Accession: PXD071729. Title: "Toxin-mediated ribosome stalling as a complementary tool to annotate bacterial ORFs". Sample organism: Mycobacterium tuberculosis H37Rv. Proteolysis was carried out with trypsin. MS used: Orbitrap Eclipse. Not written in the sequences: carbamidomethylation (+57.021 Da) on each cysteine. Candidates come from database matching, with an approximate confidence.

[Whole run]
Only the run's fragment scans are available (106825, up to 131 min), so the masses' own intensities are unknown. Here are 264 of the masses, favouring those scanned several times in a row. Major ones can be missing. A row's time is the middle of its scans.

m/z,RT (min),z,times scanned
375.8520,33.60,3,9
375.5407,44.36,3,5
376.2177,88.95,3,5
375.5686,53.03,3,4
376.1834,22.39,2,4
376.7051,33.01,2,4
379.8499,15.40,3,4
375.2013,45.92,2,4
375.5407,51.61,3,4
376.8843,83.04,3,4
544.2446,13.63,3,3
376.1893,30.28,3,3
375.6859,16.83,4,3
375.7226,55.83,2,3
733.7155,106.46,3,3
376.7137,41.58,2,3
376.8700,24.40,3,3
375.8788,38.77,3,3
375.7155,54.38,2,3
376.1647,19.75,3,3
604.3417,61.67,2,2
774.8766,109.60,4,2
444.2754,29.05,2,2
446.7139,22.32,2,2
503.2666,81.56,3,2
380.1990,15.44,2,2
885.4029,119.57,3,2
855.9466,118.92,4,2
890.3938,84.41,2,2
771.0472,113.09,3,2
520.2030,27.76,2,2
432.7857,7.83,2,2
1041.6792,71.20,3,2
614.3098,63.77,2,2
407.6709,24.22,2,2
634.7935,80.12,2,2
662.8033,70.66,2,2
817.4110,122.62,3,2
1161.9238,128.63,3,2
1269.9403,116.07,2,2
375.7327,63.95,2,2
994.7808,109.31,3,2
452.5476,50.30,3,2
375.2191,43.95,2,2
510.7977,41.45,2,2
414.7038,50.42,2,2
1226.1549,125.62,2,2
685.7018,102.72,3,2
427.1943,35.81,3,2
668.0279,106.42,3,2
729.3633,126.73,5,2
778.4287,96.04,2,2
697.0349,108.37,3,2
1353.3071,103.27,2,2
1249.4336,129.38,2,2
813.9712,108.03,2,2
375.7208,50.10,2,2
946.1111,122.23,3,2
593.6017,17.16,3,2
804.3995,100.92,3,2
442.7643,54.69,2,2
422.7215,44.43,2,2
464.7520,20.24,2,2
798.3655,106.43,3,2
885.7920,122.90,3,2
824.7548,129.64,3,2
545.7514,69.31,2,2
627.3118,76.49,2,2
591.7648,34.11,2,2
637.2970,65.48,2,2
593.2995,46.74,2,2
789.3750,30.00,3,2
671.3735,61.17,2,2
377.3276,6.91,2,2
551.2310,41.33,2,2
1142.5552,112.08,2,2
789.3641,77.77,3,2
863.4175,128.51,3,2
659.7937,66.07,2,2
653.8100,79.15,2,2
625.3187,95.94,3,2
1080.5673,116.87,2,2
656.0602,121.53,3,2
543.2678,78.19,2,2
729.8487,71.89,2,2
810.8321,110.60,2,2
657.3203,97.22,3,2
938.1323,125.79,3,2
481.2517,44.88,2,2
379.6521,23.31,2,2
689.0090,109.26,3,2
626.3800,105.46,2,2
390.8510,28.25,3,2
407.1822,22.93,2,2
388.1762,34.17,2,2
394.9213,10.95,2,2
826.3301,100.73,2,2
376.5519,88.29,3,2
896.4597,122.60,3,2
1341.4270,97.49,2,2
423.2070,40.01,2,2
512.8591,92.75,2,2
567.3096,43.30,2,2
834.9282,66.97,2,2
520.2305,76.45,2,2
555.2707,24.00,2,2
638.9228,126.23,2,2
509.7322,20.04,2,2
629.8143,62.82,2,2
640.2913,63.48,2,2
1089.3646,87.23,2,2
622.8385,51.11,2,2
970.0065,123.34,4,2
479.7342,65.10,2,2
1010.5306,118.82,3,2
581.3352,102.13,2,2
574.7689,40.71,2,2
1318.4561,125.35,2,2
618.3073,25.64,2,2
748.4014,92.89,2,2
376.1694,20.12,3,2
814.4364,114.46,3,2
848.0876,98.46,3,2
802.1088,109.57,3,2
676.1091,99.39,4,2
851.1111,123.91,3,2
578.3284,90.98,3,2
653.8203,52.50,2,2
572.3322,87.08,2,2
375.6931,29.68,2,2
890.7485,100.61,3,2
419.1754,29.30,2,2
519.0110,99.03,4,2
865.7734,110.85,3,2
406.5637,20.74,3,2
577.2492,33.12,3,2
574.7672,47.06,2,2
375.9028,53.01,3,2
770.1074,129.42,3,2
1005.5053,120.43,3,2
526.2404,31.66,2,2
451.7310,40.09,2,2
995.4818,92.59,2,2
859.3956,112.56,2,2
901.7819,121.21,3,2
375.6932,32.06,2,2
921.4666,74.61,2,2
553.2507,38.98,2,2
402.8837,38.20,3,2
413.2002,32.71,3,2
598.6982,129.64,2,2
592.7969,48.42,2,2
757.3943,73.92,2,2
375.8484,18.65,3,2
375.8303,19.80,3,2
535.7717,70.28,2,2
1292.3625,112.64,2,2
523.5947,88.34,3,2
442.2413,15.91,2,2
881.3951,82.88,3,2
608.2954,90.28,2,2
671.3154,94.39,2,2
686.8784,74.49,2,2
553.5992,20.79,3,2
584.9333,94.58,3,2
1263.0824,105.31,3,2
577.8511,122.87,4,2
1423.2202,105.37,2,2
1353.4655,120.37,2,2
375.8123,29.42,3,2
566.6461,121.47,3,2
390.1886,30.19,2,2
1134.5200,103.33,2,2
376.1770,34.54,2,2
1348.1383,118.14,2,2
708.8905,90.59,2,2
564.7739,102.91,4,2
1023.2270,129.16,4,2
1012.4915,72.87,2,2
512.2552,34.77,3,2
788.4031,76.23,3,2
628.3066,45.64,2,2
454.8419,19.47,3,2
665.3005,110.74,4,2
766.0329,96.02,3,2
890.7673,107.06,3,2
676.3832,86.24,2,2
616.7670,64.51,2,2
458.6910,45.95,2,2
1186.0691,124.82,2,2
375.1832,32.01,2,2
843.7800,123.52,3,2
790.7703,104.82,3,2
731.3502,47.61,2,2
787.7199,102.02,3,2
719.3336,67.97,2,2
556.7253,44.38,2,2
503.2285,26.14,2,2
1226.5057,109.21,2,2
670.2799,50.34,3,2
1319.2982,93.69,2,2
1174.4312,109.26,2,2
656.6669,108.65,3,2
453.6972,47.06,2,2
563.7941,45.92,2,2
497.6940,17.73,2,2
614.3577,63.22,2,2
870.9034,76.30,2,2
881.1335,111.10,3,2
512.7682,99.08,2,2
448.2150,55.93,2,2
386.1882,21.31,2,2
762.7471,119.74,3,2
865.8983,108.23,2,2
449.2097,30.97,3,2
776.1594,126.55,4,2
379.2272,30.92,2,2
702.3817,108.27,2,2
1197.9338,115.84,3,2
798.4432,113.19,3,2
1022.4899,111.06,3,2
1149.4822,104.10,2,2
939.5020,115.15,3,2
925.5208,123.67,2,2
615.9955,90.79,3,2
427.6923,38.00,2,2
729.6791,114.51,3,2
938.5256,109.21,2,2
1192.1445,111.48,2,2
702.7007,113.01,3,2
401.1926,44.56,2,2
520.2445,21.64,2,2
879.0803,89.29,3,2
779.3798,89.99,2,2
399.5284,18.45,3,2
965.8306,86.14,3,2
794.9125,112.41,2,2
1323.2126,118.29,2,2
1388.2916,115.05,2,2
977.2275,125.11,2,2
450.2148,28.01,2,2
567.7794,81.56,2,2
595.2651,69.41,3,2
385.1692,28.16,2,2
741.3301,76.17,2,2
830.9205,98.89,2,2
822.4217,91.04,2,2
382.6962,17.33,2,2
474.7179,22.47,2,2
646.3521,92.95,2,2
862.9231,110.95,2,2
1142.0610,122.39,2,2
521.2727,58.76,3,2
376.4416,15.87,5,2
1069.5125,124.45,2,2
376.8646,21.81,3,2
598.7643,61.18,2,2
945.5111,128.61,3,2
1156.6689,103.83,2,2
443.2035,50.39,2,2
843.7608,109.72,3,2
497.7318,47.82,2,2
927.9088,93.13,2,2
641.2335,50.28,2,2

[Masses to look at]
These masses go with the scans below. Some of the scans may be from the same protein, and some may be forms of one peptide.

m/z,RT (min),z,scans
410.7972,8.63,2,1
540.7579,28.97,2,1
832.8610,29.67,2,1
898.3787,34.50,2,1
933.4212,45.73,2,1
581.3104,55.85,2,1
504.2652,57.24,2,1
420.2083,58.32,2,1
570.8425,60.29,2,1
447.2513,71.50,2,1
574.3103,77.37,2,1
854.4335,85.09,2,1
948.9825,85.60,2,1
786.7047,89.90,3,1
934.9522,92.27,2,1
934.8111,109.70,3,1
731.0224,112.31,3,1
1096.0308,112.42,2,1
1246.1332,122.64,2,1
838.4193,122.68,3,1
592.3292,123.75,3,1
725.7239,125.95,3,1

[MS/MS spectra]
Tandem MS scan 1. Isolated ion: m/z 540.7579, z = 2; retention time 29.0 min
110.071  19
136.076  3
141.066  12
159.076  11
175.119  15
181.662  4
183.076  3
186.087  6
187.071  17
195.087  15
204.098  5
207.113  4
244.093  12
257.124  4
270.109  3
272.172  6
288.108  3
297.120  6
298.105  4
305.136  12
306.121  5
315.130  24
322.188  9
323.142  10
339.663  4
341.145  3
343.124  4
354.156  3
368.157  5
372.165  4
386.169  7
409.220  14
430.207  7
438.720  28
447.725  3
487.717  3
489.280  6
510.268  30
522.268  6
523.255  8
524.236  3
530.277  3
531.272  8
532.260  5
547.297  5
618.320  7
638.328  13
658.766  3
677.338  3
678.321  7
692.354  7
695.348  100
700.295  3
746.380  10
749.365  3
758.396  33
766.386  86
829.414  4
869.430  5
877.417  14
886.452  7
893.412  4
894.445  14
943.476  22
Explained peaks: 175.119 y1, 322.188 y2, 409.220 y3, 510.268 y4, 638.328 y5, 695.348 y6, 766.386 y7, 894.445 y8, 447.725 y8++, 187.071 b2, 315.130 b3, 386.169 b4, 677.338 y6-H2O, 678.321 y6-NH3, 339.663 y6-NH3++, 749.365 y7-NH3, 877.417 y8-NH3, 438.720 y8-H2O++, 297.120 b3-H2O, 298.105 b3-NH3, 368.157 b4-H2O, 159.076 a2, 186.087 int GQ, 244.093 int DQ, 257.124 int QAG
Peptide: ADQAGQTSFR
Posterior probability: 0.99
Alternatives: none
Looks chimeric with: STM[Oxidation]QELNSR (2+, m/z 541.25): 489.280 y4, 618.320 y5, 746.380 y6, 893.412 y7

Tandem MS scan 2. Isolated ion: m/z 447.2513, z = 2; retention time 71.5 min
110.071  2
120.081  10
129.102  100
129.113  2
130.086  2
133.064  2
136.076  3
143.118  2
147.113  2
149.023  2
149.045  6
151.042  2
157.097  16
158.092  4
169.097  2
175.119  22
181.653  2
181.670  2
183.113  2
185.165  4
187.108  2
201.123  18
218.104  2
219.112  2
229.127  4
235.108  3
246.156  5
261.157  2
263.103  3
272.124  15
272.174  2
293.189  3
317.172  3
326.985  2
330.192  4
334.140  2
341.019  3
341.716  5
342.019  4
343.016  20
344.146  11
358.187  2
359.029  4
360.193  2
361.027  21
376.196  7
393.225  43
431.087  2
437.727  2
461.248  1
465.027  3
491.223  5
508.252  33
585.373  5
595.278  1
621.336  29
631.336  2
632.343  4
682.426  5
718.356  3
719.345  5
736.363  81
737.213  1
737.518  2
Explained peaks: nothing assigned
Peptide: unassigned
Seems to contain ions of: GVDLDFAR (2+, m/z 446.73): 157.097 b2, 175.119 y1, 246.156 y2, 272.124 b3, 393.225 y3, 508.252 y4, 621.336 y5, 736.363 y6

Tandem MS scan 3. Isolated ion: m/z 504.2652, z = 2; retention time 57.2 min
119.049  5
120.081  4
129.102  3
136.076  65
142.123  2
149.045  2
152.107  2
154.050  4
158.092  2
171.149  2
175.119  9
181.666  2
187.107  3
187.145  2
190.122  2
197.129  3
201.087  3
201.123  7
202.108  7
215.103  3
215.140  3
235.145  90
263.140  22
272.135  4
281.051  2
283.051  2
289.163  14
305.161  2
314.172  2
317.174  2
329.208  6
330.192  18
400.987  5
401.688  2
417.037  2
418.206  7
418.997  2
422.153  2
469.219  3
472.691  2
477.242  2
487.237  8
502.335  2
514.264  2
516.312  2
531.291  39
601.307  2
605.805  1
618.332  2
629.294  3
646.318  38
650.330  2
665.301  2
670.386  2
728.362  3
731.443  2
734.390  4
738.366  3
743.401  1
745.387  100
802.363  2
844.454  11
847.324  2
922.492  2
Explained peaks: 175.119 y1, 289.163 y2, 418.206 y3, 531.291 y4, 646.318 y5, 745.387 y6, 844.454 y7, 263.140 b2, 158.092 y1-NH3, 272.135 y2-NH3, 514.264 y4-NH3, 629.294 y5-NH3, 728.362 y6-NH3, 235.145 a2, 187.107 int VD-CO, 215.103 int VD, 314.172 int VVD, 136.076 imm(Y)
Peptide: YVVDLENR
Posterior probability: 0.90
Alternatives: none

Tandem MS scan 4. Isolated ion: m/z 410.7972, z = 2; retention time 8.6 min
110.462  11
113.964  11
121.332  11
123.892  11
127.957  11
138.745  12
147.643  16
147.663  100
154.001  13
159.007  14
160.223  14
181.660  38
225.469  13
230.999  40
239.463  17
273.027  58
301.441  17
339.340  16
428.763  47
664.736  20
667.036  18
Explained peaks: nothing assigned
Peptide: no reliable match

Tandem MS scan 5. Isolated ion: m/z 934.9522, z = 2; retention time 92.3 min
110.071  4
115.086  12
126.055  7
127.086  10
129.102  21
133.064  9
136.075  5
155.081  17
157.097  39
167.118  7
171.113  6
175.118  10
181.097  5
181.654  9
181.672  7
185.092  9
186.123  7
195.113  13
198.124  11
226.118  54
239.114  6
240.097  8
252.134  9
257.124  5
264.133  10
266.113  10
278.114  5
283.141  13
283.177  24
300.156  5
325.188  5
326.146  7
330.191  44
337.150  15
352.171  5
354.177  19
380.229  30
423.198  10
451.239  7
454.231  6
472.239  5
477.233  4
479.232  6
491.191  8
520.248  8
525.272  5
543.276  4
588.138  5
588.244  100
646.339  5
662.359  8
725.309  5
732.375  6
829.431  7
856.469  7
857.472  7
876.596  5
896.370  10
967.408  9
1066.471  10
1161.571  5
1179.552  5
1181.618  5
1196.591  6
Explained peaks: 491.191 y5, 588.244 y6, 725.309 y7, 896.370 y10, 967.408 y11, 1066.471 y12, 1179.552 y13, 472.239 b5, 543.276 b6, 155.081 b2-H2O, 226.118 b3-H2O, 325.188 b4-H2O, 454.231 b5-H2O, 525.272 b6-H2O, 300.156 int AVE, 110.071 imm(H)
Peptide: ATAVEAFIVAGGGHPPASCG
Posterior probability: 0.90
Alternatives: none

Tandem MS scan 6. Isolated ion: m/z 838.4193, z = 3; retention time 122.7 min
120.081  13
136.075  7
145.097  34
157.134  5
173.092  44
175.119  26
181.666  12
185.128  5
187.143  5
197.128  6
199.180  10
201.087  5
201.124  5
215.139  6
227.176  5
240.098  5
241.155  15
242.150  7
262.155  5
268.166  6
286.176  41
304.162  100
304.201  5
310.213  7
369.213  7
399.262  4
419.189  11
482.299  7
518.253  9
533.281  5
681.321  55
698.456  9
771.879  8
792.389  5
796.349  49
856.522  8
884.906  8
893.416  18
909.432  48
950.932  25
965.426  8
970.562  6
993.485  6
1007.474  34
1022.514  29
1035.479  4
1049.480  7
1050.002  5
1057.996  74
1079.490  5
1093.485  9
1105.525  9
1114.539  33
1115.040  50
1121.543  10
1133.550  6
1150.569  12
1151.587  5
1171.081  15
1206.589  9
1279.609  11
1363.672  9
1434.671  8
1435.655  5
Explained peaks: 175.119 y1, 304.162 y2, 419.189 y3, 518.253 y4, 681.321 y5, 796.349 y6, 909.432 y7, 1022.514 y8, 1150.569 y9, 1279.609 y10, 893.416 y14++, 950.932 y15++, 1007.474 y16++, 1057.996 y17++, 1114.539 y18++, 1171.081 y19++, 1206.589 y20++, 173.092 b2, 286.176 b3, 399.262 b4, 993.485 b9, 1121.543 b10, 1363.672 b12, 1133.550 y9-NH3, 884.906 y14-NH3++, 1049.480 y17-NH3++, 1105.525 y18-H2O++, 268.166 b3-H2O, 482.299 b5-H2O, 145.097 a2, 157.134 int AL-CO, 185.128 int AL, 187.143 int LT-CO, 197.128 int LT-H2O, 199.180 int LL-CO, 215.139 int LT, 227.176 int LL, 242.150 int QL, 136.075 imm(Y), 1115.040 y18++ iso1
Peptide: TALLTIDQDQLEQLLDYVDER, carrying a sodium ion in place of a proton (+21.982 Da) at an undetermined site
Posterior probability: 0.90
Alternatives: none

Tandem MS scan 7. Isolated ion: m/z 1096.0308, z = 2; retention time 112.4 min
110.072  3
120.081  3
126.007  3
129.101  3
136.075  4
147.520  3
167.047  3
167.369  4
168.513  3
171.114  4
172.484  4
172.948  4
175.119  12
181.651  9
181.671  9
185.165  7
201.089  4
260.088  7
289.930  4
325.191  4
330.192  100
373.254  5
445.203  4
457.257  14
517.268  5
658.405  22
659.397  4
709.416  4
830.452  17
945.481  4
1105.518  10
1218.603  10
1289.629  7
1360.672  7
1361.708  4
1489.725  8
Explained peaks: 175.119 y1, 373.254 y3, 658.405 y5, 830.452 y7, 945.481 y8, 1105.518 y9, 1218.603 y10, 1289.629 y11, 1360.672 y12, 1489.725 y13, 185.165 a2, 260.088 int GDS
Peptide: VIGDSMVEAAICDGDWVVVR
Posterior probability: 0.99
Alternatives: none

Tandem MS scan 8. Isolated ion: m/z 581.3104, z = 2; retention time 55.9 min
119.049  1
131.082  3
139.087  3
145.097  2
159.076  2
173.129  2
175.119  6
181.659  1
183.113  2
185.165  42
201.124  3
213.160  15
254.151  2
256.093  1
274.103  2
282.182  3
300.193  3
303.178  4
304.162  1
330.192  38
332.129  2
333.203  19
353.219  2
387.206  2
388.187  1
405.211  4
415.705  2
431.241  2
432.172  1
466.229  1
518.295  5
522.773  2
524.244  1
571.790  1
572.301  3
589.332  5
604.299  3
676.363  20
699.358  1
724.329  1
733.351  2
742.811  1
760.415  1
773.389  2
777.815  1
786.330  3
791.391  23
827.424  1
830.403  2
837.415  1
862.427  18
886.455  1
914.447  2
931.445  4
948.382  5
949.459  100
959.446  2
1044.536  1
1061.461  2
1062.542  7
Explained peaks: 175.119 y1, 304.162 y2, 405.211 y3, 518.295 y4, 589.332 y5, 676.363 y6, 791.391 y7, 862.427 y8, 949.459 y9, 1062.542 y10, 213.160 b2, 300.193 b3, 388.187 y3-NH3, 931.445 y9-H2O, 466.229 y9-H2O++, 1044.536 y10-H2O, 522.773 y10-H2O++, 282.182 b3-H2O, 353.219 b4-H2O, 185.165 a2, 572.301 precursor-H2O++, 131.082 int SA-CO, 159.076 int SA, 173.129 int LS-CO, 183.113 int LS-H2O, 201.124 int LS, 256.093 int SAD-H2O, 274.103 int SAD
Peptide: VLSADSALTER
Posterior probability: 0.99
Alternatives: none
Looks chimeric with: RLWENAGSPEVDTNR (3+, m/z 581.95): 699.358 b5, 733.351 y6, 830.403 y7, 914.447 b8

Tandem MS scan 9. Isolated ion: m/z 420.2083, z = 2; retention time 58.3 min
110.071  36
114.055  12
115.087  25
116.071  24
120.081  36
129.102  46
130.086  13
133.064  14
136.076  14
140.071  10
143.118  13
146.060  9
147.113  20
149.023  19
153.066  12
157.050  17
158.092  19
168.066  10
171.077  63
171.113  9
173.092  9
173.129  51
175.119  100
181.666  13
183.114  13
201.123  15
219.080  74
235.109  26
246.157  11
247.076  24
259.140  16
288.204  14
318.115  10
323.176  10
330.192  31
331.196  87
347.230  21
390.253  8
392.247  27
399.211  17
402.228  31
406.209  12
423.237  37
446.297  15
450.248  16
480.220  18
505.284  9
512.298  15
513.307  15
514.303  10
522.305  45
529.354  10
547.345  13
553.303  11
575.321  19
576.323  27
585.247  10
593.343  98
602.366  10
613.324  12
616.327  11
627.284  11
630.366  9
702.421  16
Explained peaks: 175.119 y1, 423.237 y3, 522.305 y4, 593.343 y5, 247.076 b2, 318.115 b3, 158.092 y1-NH3, 259.140 y2-NH3, 406.209 y3-NH3, 505.284 y4-NH3, 576.323 y5-NH3, 219.080 a2, 120.081 imm(F)
Peptide: DMAVFTR
Posterior probability: 0.95
Alternatives: none

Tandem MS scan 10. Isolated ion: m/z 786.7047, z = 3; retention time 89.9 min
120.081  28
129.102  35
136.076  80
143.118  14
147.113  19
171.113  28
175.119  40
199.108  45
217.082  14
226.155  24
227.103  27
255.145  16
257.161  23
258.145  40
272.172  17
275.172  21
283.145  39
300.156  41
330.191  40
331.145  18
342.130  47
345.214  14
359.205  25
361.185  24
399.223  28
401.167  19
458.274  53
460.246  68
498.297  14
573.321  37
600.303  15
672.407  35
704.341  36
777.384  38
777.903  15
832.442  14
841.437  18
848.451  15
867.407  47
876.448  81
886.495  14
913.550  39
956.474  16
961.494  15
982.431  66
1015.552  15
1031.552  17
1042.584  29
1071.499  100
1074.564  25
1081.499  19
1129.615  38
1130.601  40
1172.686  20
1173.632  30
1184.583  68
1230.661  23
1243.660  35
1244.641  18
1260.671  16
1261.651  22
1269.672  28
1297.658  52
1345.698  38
Explained peaks: nothing assigned
Peptide: none found
Seems to contain ions of: KAGEVEYVPSSEVDYMDVSPR (3+, m/z 786.37): 175.119 y1, 257.161 b3, 272.172 y2, 359.205 y3, 458.274 y4, 704.341 y6, 867.407 y7, 876.448 b8, 982.431 y8, 1081.499 y9

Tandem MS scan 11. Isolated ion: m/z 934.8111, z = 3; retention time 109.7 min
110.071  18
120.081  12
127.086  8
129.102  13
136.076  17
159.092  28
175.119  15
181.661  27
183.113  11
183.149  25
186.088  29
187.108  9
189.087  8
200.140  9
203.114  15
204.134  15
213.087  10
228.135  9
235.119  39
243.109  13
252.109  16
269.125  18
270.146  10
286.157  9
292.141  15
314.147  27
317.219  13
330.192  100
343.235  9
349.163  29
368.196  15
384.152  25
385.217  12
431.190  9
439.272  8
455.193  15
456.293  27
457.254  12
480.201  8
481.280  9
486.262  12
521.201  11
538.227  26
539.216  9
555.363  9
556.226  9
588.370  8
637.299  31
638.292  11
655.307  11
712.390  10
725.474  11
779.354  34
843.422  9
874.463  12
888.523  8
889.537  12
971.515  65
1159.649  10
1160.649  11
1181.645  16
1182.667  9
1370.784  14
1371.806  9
Explained peaks: 204.134 y2, 317.219 y3, 588.370 y6, 874.463 y9, 971.515 y10, 486.262 y10++, 1181.645 y12, 186.088 b3, 314.147 b4, 843.422 b8, 129.102 y1-H2O, 187.108 y2-NH3, 243.109 int GGQ, 269.125 int PGN, 349.163 int PHN, 384.152 int PGND, 431.190 int PAFD, 480.201 int MPHN, 110.071 imm(H), 120.081 imm(F), 159.092 imm(W)
Peptide: AGGQVWLMPHNPAFDPIPGNDATVLGK
Posterior probability: 0.90
Alternatives: none

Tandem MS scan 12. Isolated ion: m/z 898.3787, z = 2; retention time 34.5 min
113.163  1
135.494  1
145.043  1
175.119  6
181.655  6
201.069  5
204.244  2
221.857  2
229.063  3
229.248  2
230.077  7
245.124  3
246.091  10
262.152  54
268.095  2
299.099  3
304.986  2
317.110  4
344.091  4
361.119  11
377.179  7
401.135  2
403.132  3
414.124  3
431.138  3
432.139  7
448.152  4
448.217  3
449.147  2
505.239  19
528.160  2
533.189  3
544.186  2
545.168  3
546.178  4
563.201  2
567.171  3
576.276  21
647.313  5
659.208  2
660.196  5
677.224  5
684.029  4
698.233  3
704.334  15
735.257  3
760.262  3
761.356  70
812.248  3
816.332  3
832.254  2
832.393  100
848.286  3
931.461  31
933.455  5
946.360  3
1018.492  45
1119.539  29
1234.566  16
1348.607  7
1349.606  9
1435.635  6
Explained peaks: 175.119 y1, 262.152 y2, 377.179 y3, 448.217 y4, 505.239 y5, 576.276 y6, 647.313 y7, 704.334 y8, 761.356 y9, 832.393 y10, 931.461 y11, 1018.492 y12, 1119.539 y13, 1234.566 y14, 1348.607 y15, 1435.635 y16, 246.091 b2, 361.119 b3, 448.152 b4, 677.224 b6, 245.124 y2-NH3, 229.063 b2-NH3, 344.091 b3-NH3, 544.186 b5-H2O, 545.168 b5-NH3, 659.208 b6-H2O, 660.196 b6-NH3, 760.262 b7-H2O, 946.360 b9-H2O, 230.077 int ND, 299.099 int NDS-H2O, 317.110 int NDS, 432.139 int DSND, 1349.606 y15 iso1
Peptide: MNDSNDTSVAGGAAGADSR
Posterior probability: 0.99
Alternatives: none

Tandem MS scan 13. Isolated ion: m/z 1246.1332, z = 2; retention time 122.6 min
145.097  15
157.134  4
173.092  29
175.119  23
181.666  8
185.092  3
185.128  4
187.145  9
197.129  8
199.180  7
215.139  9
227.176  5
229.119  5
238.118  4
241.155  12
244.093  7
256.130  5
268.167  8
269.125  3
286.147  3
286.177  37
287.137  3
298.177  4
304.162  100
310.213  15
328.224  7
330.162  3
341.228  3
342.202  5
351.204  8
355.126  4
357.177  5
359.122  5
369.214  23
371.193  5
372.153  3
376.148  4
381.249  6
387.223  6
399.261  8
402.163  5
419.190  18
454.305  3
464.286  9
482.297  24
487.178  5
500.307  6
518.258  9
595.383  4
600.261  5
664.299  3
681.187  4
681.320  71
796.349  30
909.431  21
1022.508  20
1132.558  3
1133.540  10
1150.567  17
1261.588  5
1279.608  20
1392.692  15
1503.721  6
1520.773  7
Compared with scan 6, the neutral mass is about 21.98 Da lighter. The peaks in common include that scan's y3, y4, y5, y6, y7, y8, y9 and y10.
Explained peaks: 175.119 y1, 304.162 y2, 419.190 y3, 518.258 y4, 681.320 y5, 796.349 y6, 909.431 y7, 1022.508 y8, 1150.567 y9, 1279.608 y10, 1392.692 y11, 1520.773 y12, 173.092 b2, 286.177 b3, 399.261 b4, 500.307 b5, 287.137 y2-NH3, 402.163 y3-NH3, 664.299 y5-NH3, 1132.558 y9-H2O, 1133.540 y9-NH3, 1503.721 y12-NH3, 268.167 b3-H2O, 381.249 b4-H2O, 482.297 b5-H2O, 595.383 b6-H2O, 145.097 a2, 157.134 int AL-CO, 185.128 int AL, 187.145 int LT-CO, 197.129 int LT-H2O, 199.180 int LL-CO, 215.139 int LT, 227.176 int LL, 229.119 int ID, 244.093 int DQ, 310.213 int LLT-H2O, 328.224 int LLT, 342.202 int LLD, 357.177 int IDQ, 359.122 int DQD, 371.193 int QLE, 372.153 int QDQ, 487.178 int DQDQ
Peptide: TALLTIDQDQLEQLLDYVDER
Posterior probability: 0.99
Alternatives: none

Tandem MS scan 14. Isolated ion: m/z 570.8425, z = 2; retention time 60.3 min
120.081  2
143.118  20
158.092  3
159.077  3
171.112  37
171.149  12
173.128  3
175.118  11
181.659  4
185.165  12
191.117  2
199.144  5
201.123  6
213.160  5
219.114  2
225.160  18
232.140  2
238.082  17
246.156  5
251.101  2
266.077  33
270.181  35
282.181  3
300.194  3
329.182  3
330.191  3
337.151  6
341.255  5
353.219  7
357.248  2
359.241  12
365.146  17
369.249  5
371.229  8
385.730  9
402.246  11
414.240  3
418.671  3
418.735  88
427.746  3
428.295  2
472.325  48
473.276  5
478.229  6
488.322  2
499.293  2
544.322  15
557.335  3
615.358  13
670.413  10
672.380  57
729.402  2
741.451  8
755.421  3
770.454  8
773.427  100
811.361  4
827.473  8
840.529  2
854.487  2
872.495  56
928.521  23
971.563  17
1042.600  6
Explained peaks: 175.118 y1, 488.322 y4, 770.454 y7, 385.730 y7++, 827.473 y8, 414.240 y8++, 928.521 y9, 213.160 b2, 371.229 b4, 158.092 y1-NH3, 353.219 b4-H2O, 185.165 a2
Peptide: IVTGPGQVLTR
Posterior probability: 0.90
Alternatives: none
Looks chimeric with: VAVVTGAAAGLGR (2+, m/z 571.34): 171.112 b2, 232.140 y2, 270.181 b3, 369.249 b4, 402.246 y4, 544.322 y6, 615.358 y7, 672.380 y8, 773.427 y9, 872.495 y10, 971.563 y11, 1042.600 y12

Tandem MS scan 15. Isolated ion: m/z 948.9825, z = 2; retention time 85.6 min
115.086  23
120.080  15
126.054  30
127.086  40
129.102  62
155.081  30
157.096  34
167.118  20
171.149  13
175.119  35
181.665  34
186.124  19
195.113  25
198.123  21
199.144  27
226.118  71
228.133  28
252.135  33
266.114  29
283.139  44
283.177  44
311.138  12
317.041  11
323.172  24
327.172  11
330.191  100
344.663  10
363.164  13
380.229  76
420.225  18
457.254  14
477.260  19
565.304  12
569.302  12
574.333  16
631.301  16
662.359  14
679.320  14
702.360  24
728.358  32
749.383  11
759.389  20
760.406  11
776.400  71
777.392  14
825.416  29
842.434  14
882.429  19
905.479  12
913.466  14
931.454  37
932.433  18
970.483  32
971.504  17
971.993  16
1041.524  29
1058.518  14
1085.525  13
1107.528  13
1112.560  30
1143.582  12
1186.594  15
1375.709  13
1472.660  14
Explained peaks: nothing assigned
Peptide: no confident match

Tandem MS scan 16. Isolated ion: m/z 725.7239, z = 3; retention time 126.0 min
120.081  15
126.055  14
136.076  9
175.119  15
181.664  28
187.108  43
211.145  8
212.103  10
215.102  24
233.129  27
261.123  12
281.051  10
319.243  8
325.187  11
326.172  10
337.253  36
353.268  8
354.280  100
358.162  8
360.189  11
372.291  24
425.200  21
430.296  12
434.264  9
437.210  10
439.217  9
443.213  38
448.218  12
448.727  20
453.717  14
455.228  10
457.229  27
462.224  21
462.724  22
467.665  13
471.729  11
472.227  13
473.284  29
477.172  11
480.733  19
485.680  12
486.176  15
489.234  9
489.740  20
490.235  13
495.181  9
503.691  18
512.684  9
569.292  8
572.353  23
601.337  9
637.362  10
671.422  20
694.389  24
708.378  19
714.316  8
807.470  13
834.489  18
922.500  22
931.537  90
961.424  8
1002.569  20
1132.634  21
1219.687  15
Explained peaks: 175.119 y1, 473.284 y5, 572.353 y6, 671.422 y7, 834.489 y8, 931.537 y9, 1002.569 y10, 215.102 b2, 443.213 b4, 425.200 b4-H2O, 187.108 a2, 358.162 int LDE, 360.189 int PYV, 457.229 int VLDE, 136.076 imm(Y)
Peptide: DVLDELCLTIAPYVVGGLAR picked at isotope +1
Posterior probability: 0.90
Alternatives: none

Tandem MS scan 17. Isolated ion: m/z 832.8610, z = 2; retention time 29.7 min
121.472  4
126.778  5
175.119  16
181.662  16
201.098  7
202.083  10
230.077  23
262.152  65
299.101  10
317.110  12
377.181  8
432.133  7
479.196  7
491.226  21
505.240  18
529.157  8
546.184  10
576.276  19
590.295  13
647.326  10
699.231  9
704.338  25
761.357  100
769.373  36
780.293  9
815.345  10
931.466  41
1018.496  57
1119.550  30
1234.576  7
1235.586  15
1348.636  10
Relative to scan 12, the neutral mass is about 131.04 Da lighter. Shared peaks include that scan's y6, y8, y9, y11, y12, y13, y14 and y15. Shifted by that mass: scan 12's b3 to 230.077 (b2 here), b4 to 317.110 (b3 here), b6 to 546.184 (b5 here).
Explained peaks: 175.119 y1, 262.152 y2, 377.181 y3, 505.240 y5, 576.276 y6, 704.338 y8, 761.357 y9, 931.466 y11, 1018.496 y12, 1119.550 y13, 1234.576 y14, 1348.636 y15, 230.077 b2, 317.110 b3, 546.184 b5, 299.101 b3-H2O, 529.157 b5-NH3, 202.083 a2
Peptide: NDSNDTSVAGGAAGADSR
Posterior probability: 0.99
Alternatives: none

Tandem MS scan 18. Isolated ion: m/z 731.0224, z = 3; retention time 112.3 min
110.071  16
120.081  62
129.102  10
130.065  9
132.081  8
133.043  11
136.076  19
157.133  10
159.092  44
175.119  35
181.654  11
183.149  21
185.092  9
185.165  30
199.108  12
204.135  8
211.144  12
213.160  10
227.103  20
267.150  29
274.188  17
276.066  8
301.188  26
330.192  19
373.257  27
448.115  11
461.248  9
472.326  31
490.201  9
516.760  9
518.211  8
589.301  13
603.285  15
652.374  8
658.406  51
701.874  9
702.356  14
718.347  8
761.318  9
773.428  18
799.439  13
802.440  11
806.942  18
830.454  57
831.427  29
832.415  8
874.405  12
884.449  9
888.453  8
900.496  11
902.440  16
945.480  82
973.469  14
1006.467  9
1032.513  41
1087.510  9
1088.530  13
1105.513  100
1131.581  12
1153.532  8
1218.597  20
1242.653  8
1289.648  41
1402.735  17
Same neutral mass as scan 7, at another charge and at about the same time. Shared peaks include scan 7's y1, y3, y5, y7, y8, y9 and y10.
Explained peaks: 175.119 y1, 274.188 y2, 373.257 y3, 472.326 y4, 658.406 y5, 773.428 y6, 830.454 y7, 945.480 y8, 1105.513 y9, 1218.597 y10, 213.160 b2, 603.285 b6, 702.356 b7, 902.440 b9, 973.469 b10, 1087.510 y9-H2O, 185.165 a2, 276.066 int CD, 448.115 int CDGD, 133.043 imm(C(cam)), 159.092 imm(W)
Peptide: VIGDSMVEAAICDGDWVVVR
Posterior probability: 0.99
Alternatives: none
Looks chimeric with: FFNGNPILGTVSGGLEHFTGK (3+, m/z 731.38): 204.135 y2, 1032.513 y10, 1131.581 y11, 1289.648 y13, 1402.735 y14

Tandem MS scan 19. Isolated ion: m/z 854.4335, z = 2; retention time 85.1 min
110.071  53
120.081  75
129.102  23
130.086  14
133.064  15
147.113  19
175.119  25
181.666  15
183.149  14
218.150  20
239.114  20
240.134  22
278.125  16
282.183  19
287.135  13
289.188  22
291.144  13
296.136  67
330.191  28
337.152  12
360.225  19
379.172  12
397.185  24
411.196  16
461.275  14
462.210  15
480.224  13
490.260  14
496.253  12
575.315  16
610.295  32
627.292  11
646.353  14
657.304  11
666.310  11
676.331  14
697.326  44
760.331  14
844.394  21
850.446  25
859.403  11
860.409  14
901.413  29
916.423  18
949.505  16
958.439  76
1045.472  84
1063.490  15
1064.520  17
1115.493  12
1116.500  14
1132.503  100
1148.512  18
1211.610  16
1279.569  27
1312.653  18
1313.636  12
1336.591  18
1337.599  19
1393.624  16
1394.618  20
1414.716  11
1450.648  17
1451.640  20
Explained peaks: 147.113 y1, 490.260 y5, 676.331 y7, 1148.512 y12, 129.102 y1-H2O, 130.086 y1-NH3, 282.183 b3-H2O, 120.081 imm(F)
Peptide: VSLFLSDAAQADAQSGK
Posterior probability: 0.90
Alternatives: none
Looks chimeric with: TGHTTFDVGFANTAAAK (2+, m/z 854.92): 218.150 y2, 289.188 y3, 296.136 b3, 360.225 y4, 397.185 b4, 461.275 y5, 575.315 y6, 646.353 y7, 760.331 b7, 850.446 y9, 949.505 y10, 1063.490 b10, 1211.610 y12, 1312.653 y13

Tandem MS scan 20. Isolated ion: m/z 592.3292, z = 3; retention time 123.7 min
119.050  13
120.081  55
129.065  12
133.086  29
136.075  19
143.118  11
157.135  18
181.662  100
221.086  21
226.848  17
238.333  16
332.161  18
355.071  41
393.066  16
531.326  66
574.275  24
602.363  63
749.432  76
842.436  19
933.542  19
Explained peaks: 531.326 y5, 602.363 y6, 749.432 y7, 129.065 int AG, 120.081 imm(F)
Peptide: ASQEAELLALFAGSVLR
Posterior probability: 0.90
Alternatives: none

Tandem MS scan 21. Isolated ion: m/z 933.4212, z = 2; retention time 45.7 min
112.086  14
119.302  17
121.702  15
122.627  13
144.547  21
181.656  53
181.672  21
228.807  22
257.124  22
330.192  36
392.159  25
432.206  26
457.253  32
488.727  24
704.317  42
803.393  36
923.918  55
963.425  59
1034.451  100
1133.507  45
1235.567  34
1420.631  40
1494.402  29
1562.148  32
Explained peaks: 432.206 y3, 704.317 y6, 803.393 y7, 963.425 y8, 1034.451 y9, 1133.507 y10, 1420.631 y13, 257.124 b3, 923.918 precursor-H2O++, 112.086 imm(R-NH3)
Peptide: QGASTGETVACVGTNPCR picked at isotope +1
Posterior probability: 0.90
Alternatives: none

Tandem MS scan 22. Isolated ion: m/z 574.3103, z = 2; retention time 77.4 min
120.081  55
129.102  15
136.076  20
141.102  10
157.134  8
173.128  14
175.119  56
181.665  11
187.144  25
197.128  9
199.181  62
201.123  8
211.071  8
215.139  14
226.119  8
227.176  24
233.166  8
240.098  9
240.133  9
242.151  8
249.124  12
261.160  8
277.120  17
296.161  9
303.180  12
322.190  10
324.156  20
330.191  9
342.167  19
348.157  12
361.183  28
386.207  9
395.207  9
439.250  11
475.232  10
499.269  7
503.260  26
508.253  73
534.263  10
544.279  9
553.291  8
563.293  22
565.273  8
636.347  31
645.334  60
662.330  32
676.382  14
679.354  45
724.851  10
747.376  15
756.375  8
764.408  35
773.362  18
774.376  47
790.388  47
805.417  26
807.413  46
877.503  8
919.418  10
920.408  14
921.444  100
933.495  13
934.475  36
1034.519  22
Explained peaks: 175.119 y1, 303.180 y3, 503.260 y5, 645.334 y7, 774.376 y8, 921.444 y9, 1034.519 y10, 227.176 b2, 199.181 a2, 348.157 int FEA, 120.081 imm(F)
Peptide: ILFEAAAEAGR
Posterior probability: 0.99
Alternatives: none

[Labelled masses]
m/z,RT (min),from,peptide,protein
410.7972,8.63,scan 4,no label,-
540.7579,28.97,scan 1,ADQAGQTSFR,Rv2012
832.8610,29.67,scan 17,NDSNDTSVAGGAAGADSR,lexA
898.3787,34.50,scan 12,MNDSNDTSVAGGAAGADSR,lexA
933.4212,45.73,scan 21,QGASTGETVACVGTNPCR picked at isotope +1,kdpD
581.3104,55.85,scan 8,VLSADSALTER,lexA
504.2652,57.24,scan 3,YVVDLENR,Rv2012
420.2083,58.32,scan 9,DMAVFTR,ribD2
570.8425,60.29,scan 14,IVTGPGQVLTR,ribD2
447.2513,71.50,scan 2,no label,-
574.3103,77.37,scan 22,ILFEAAAEAGR,Uncharacterized protein (O33181)
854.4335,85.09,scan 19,VSLFLSDAAQADAQSGK,Uncharacterized protein (O33181)
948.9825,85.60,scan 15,no label,-
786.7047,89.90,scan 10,no label,-
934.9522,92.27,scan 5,ATAVEAFIVAGGGHPPASCG,Uncharacterized protein (O33181)
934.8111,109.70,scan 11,AGGQVWLMPHNPAFDPIPGNDATVLGK,lexA
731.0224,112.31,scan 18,VIGDSMVEAAICDGDWVVVR,lexA
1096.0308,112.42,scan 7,VIGDSMVEAAICDGDWVVVR,lexA
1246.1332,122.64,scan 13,TALLTIDQDQLEQLLDYVDER,Rv2271
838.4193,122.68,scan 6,"TALLTIDQDQLEQLLDYVDER, carrying a sodium ion in place of a proton (+21.982 Da) at an undetermined site",Rv2271
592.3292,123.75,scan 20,ASQEAELLALFAGSVLR,kdpD
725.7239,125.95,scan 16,DVLDELCLTIAPYVVGGLAR picked at isotope +1,ribD2

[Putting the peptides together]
- Scans 1 and 3: 2 peptides of Uncharacterized protein Rv2012 (Rv2012, P9WLM3). These scans cover residues 106-115 and 129-136 of its 164 residues.
- Scans 5, 19 and 22: 3 peptides of Uncharacterized protein (Rv1778c, O33181). These scans cover residues 3-19, 79-89 and 130-149 of its 149 residues.
- Scans 7, 8, 11, 12, 17 and 18: 5 peptides of LexA repressor (lexA, P9WHR7). These scans cover residues 1-30, 156-175 and 202-228 of its 236 residues.
- Scans 9, 14 and 16: 3 peptides of 2,5-diamino-6-ribosylamino-4(3H)-pyrimidinone 5'-phosphate reductase (ribD2, A0A045IH52). These scans cover residues 129-135, 206-225 and 227-237 of its 258 residues.
- Scans 20 and 21: 2 peptides of Sensor protein KdpD (kdpD, P9WGL3). These scans cover residues 507-523 and 550-567 of its 860 residues.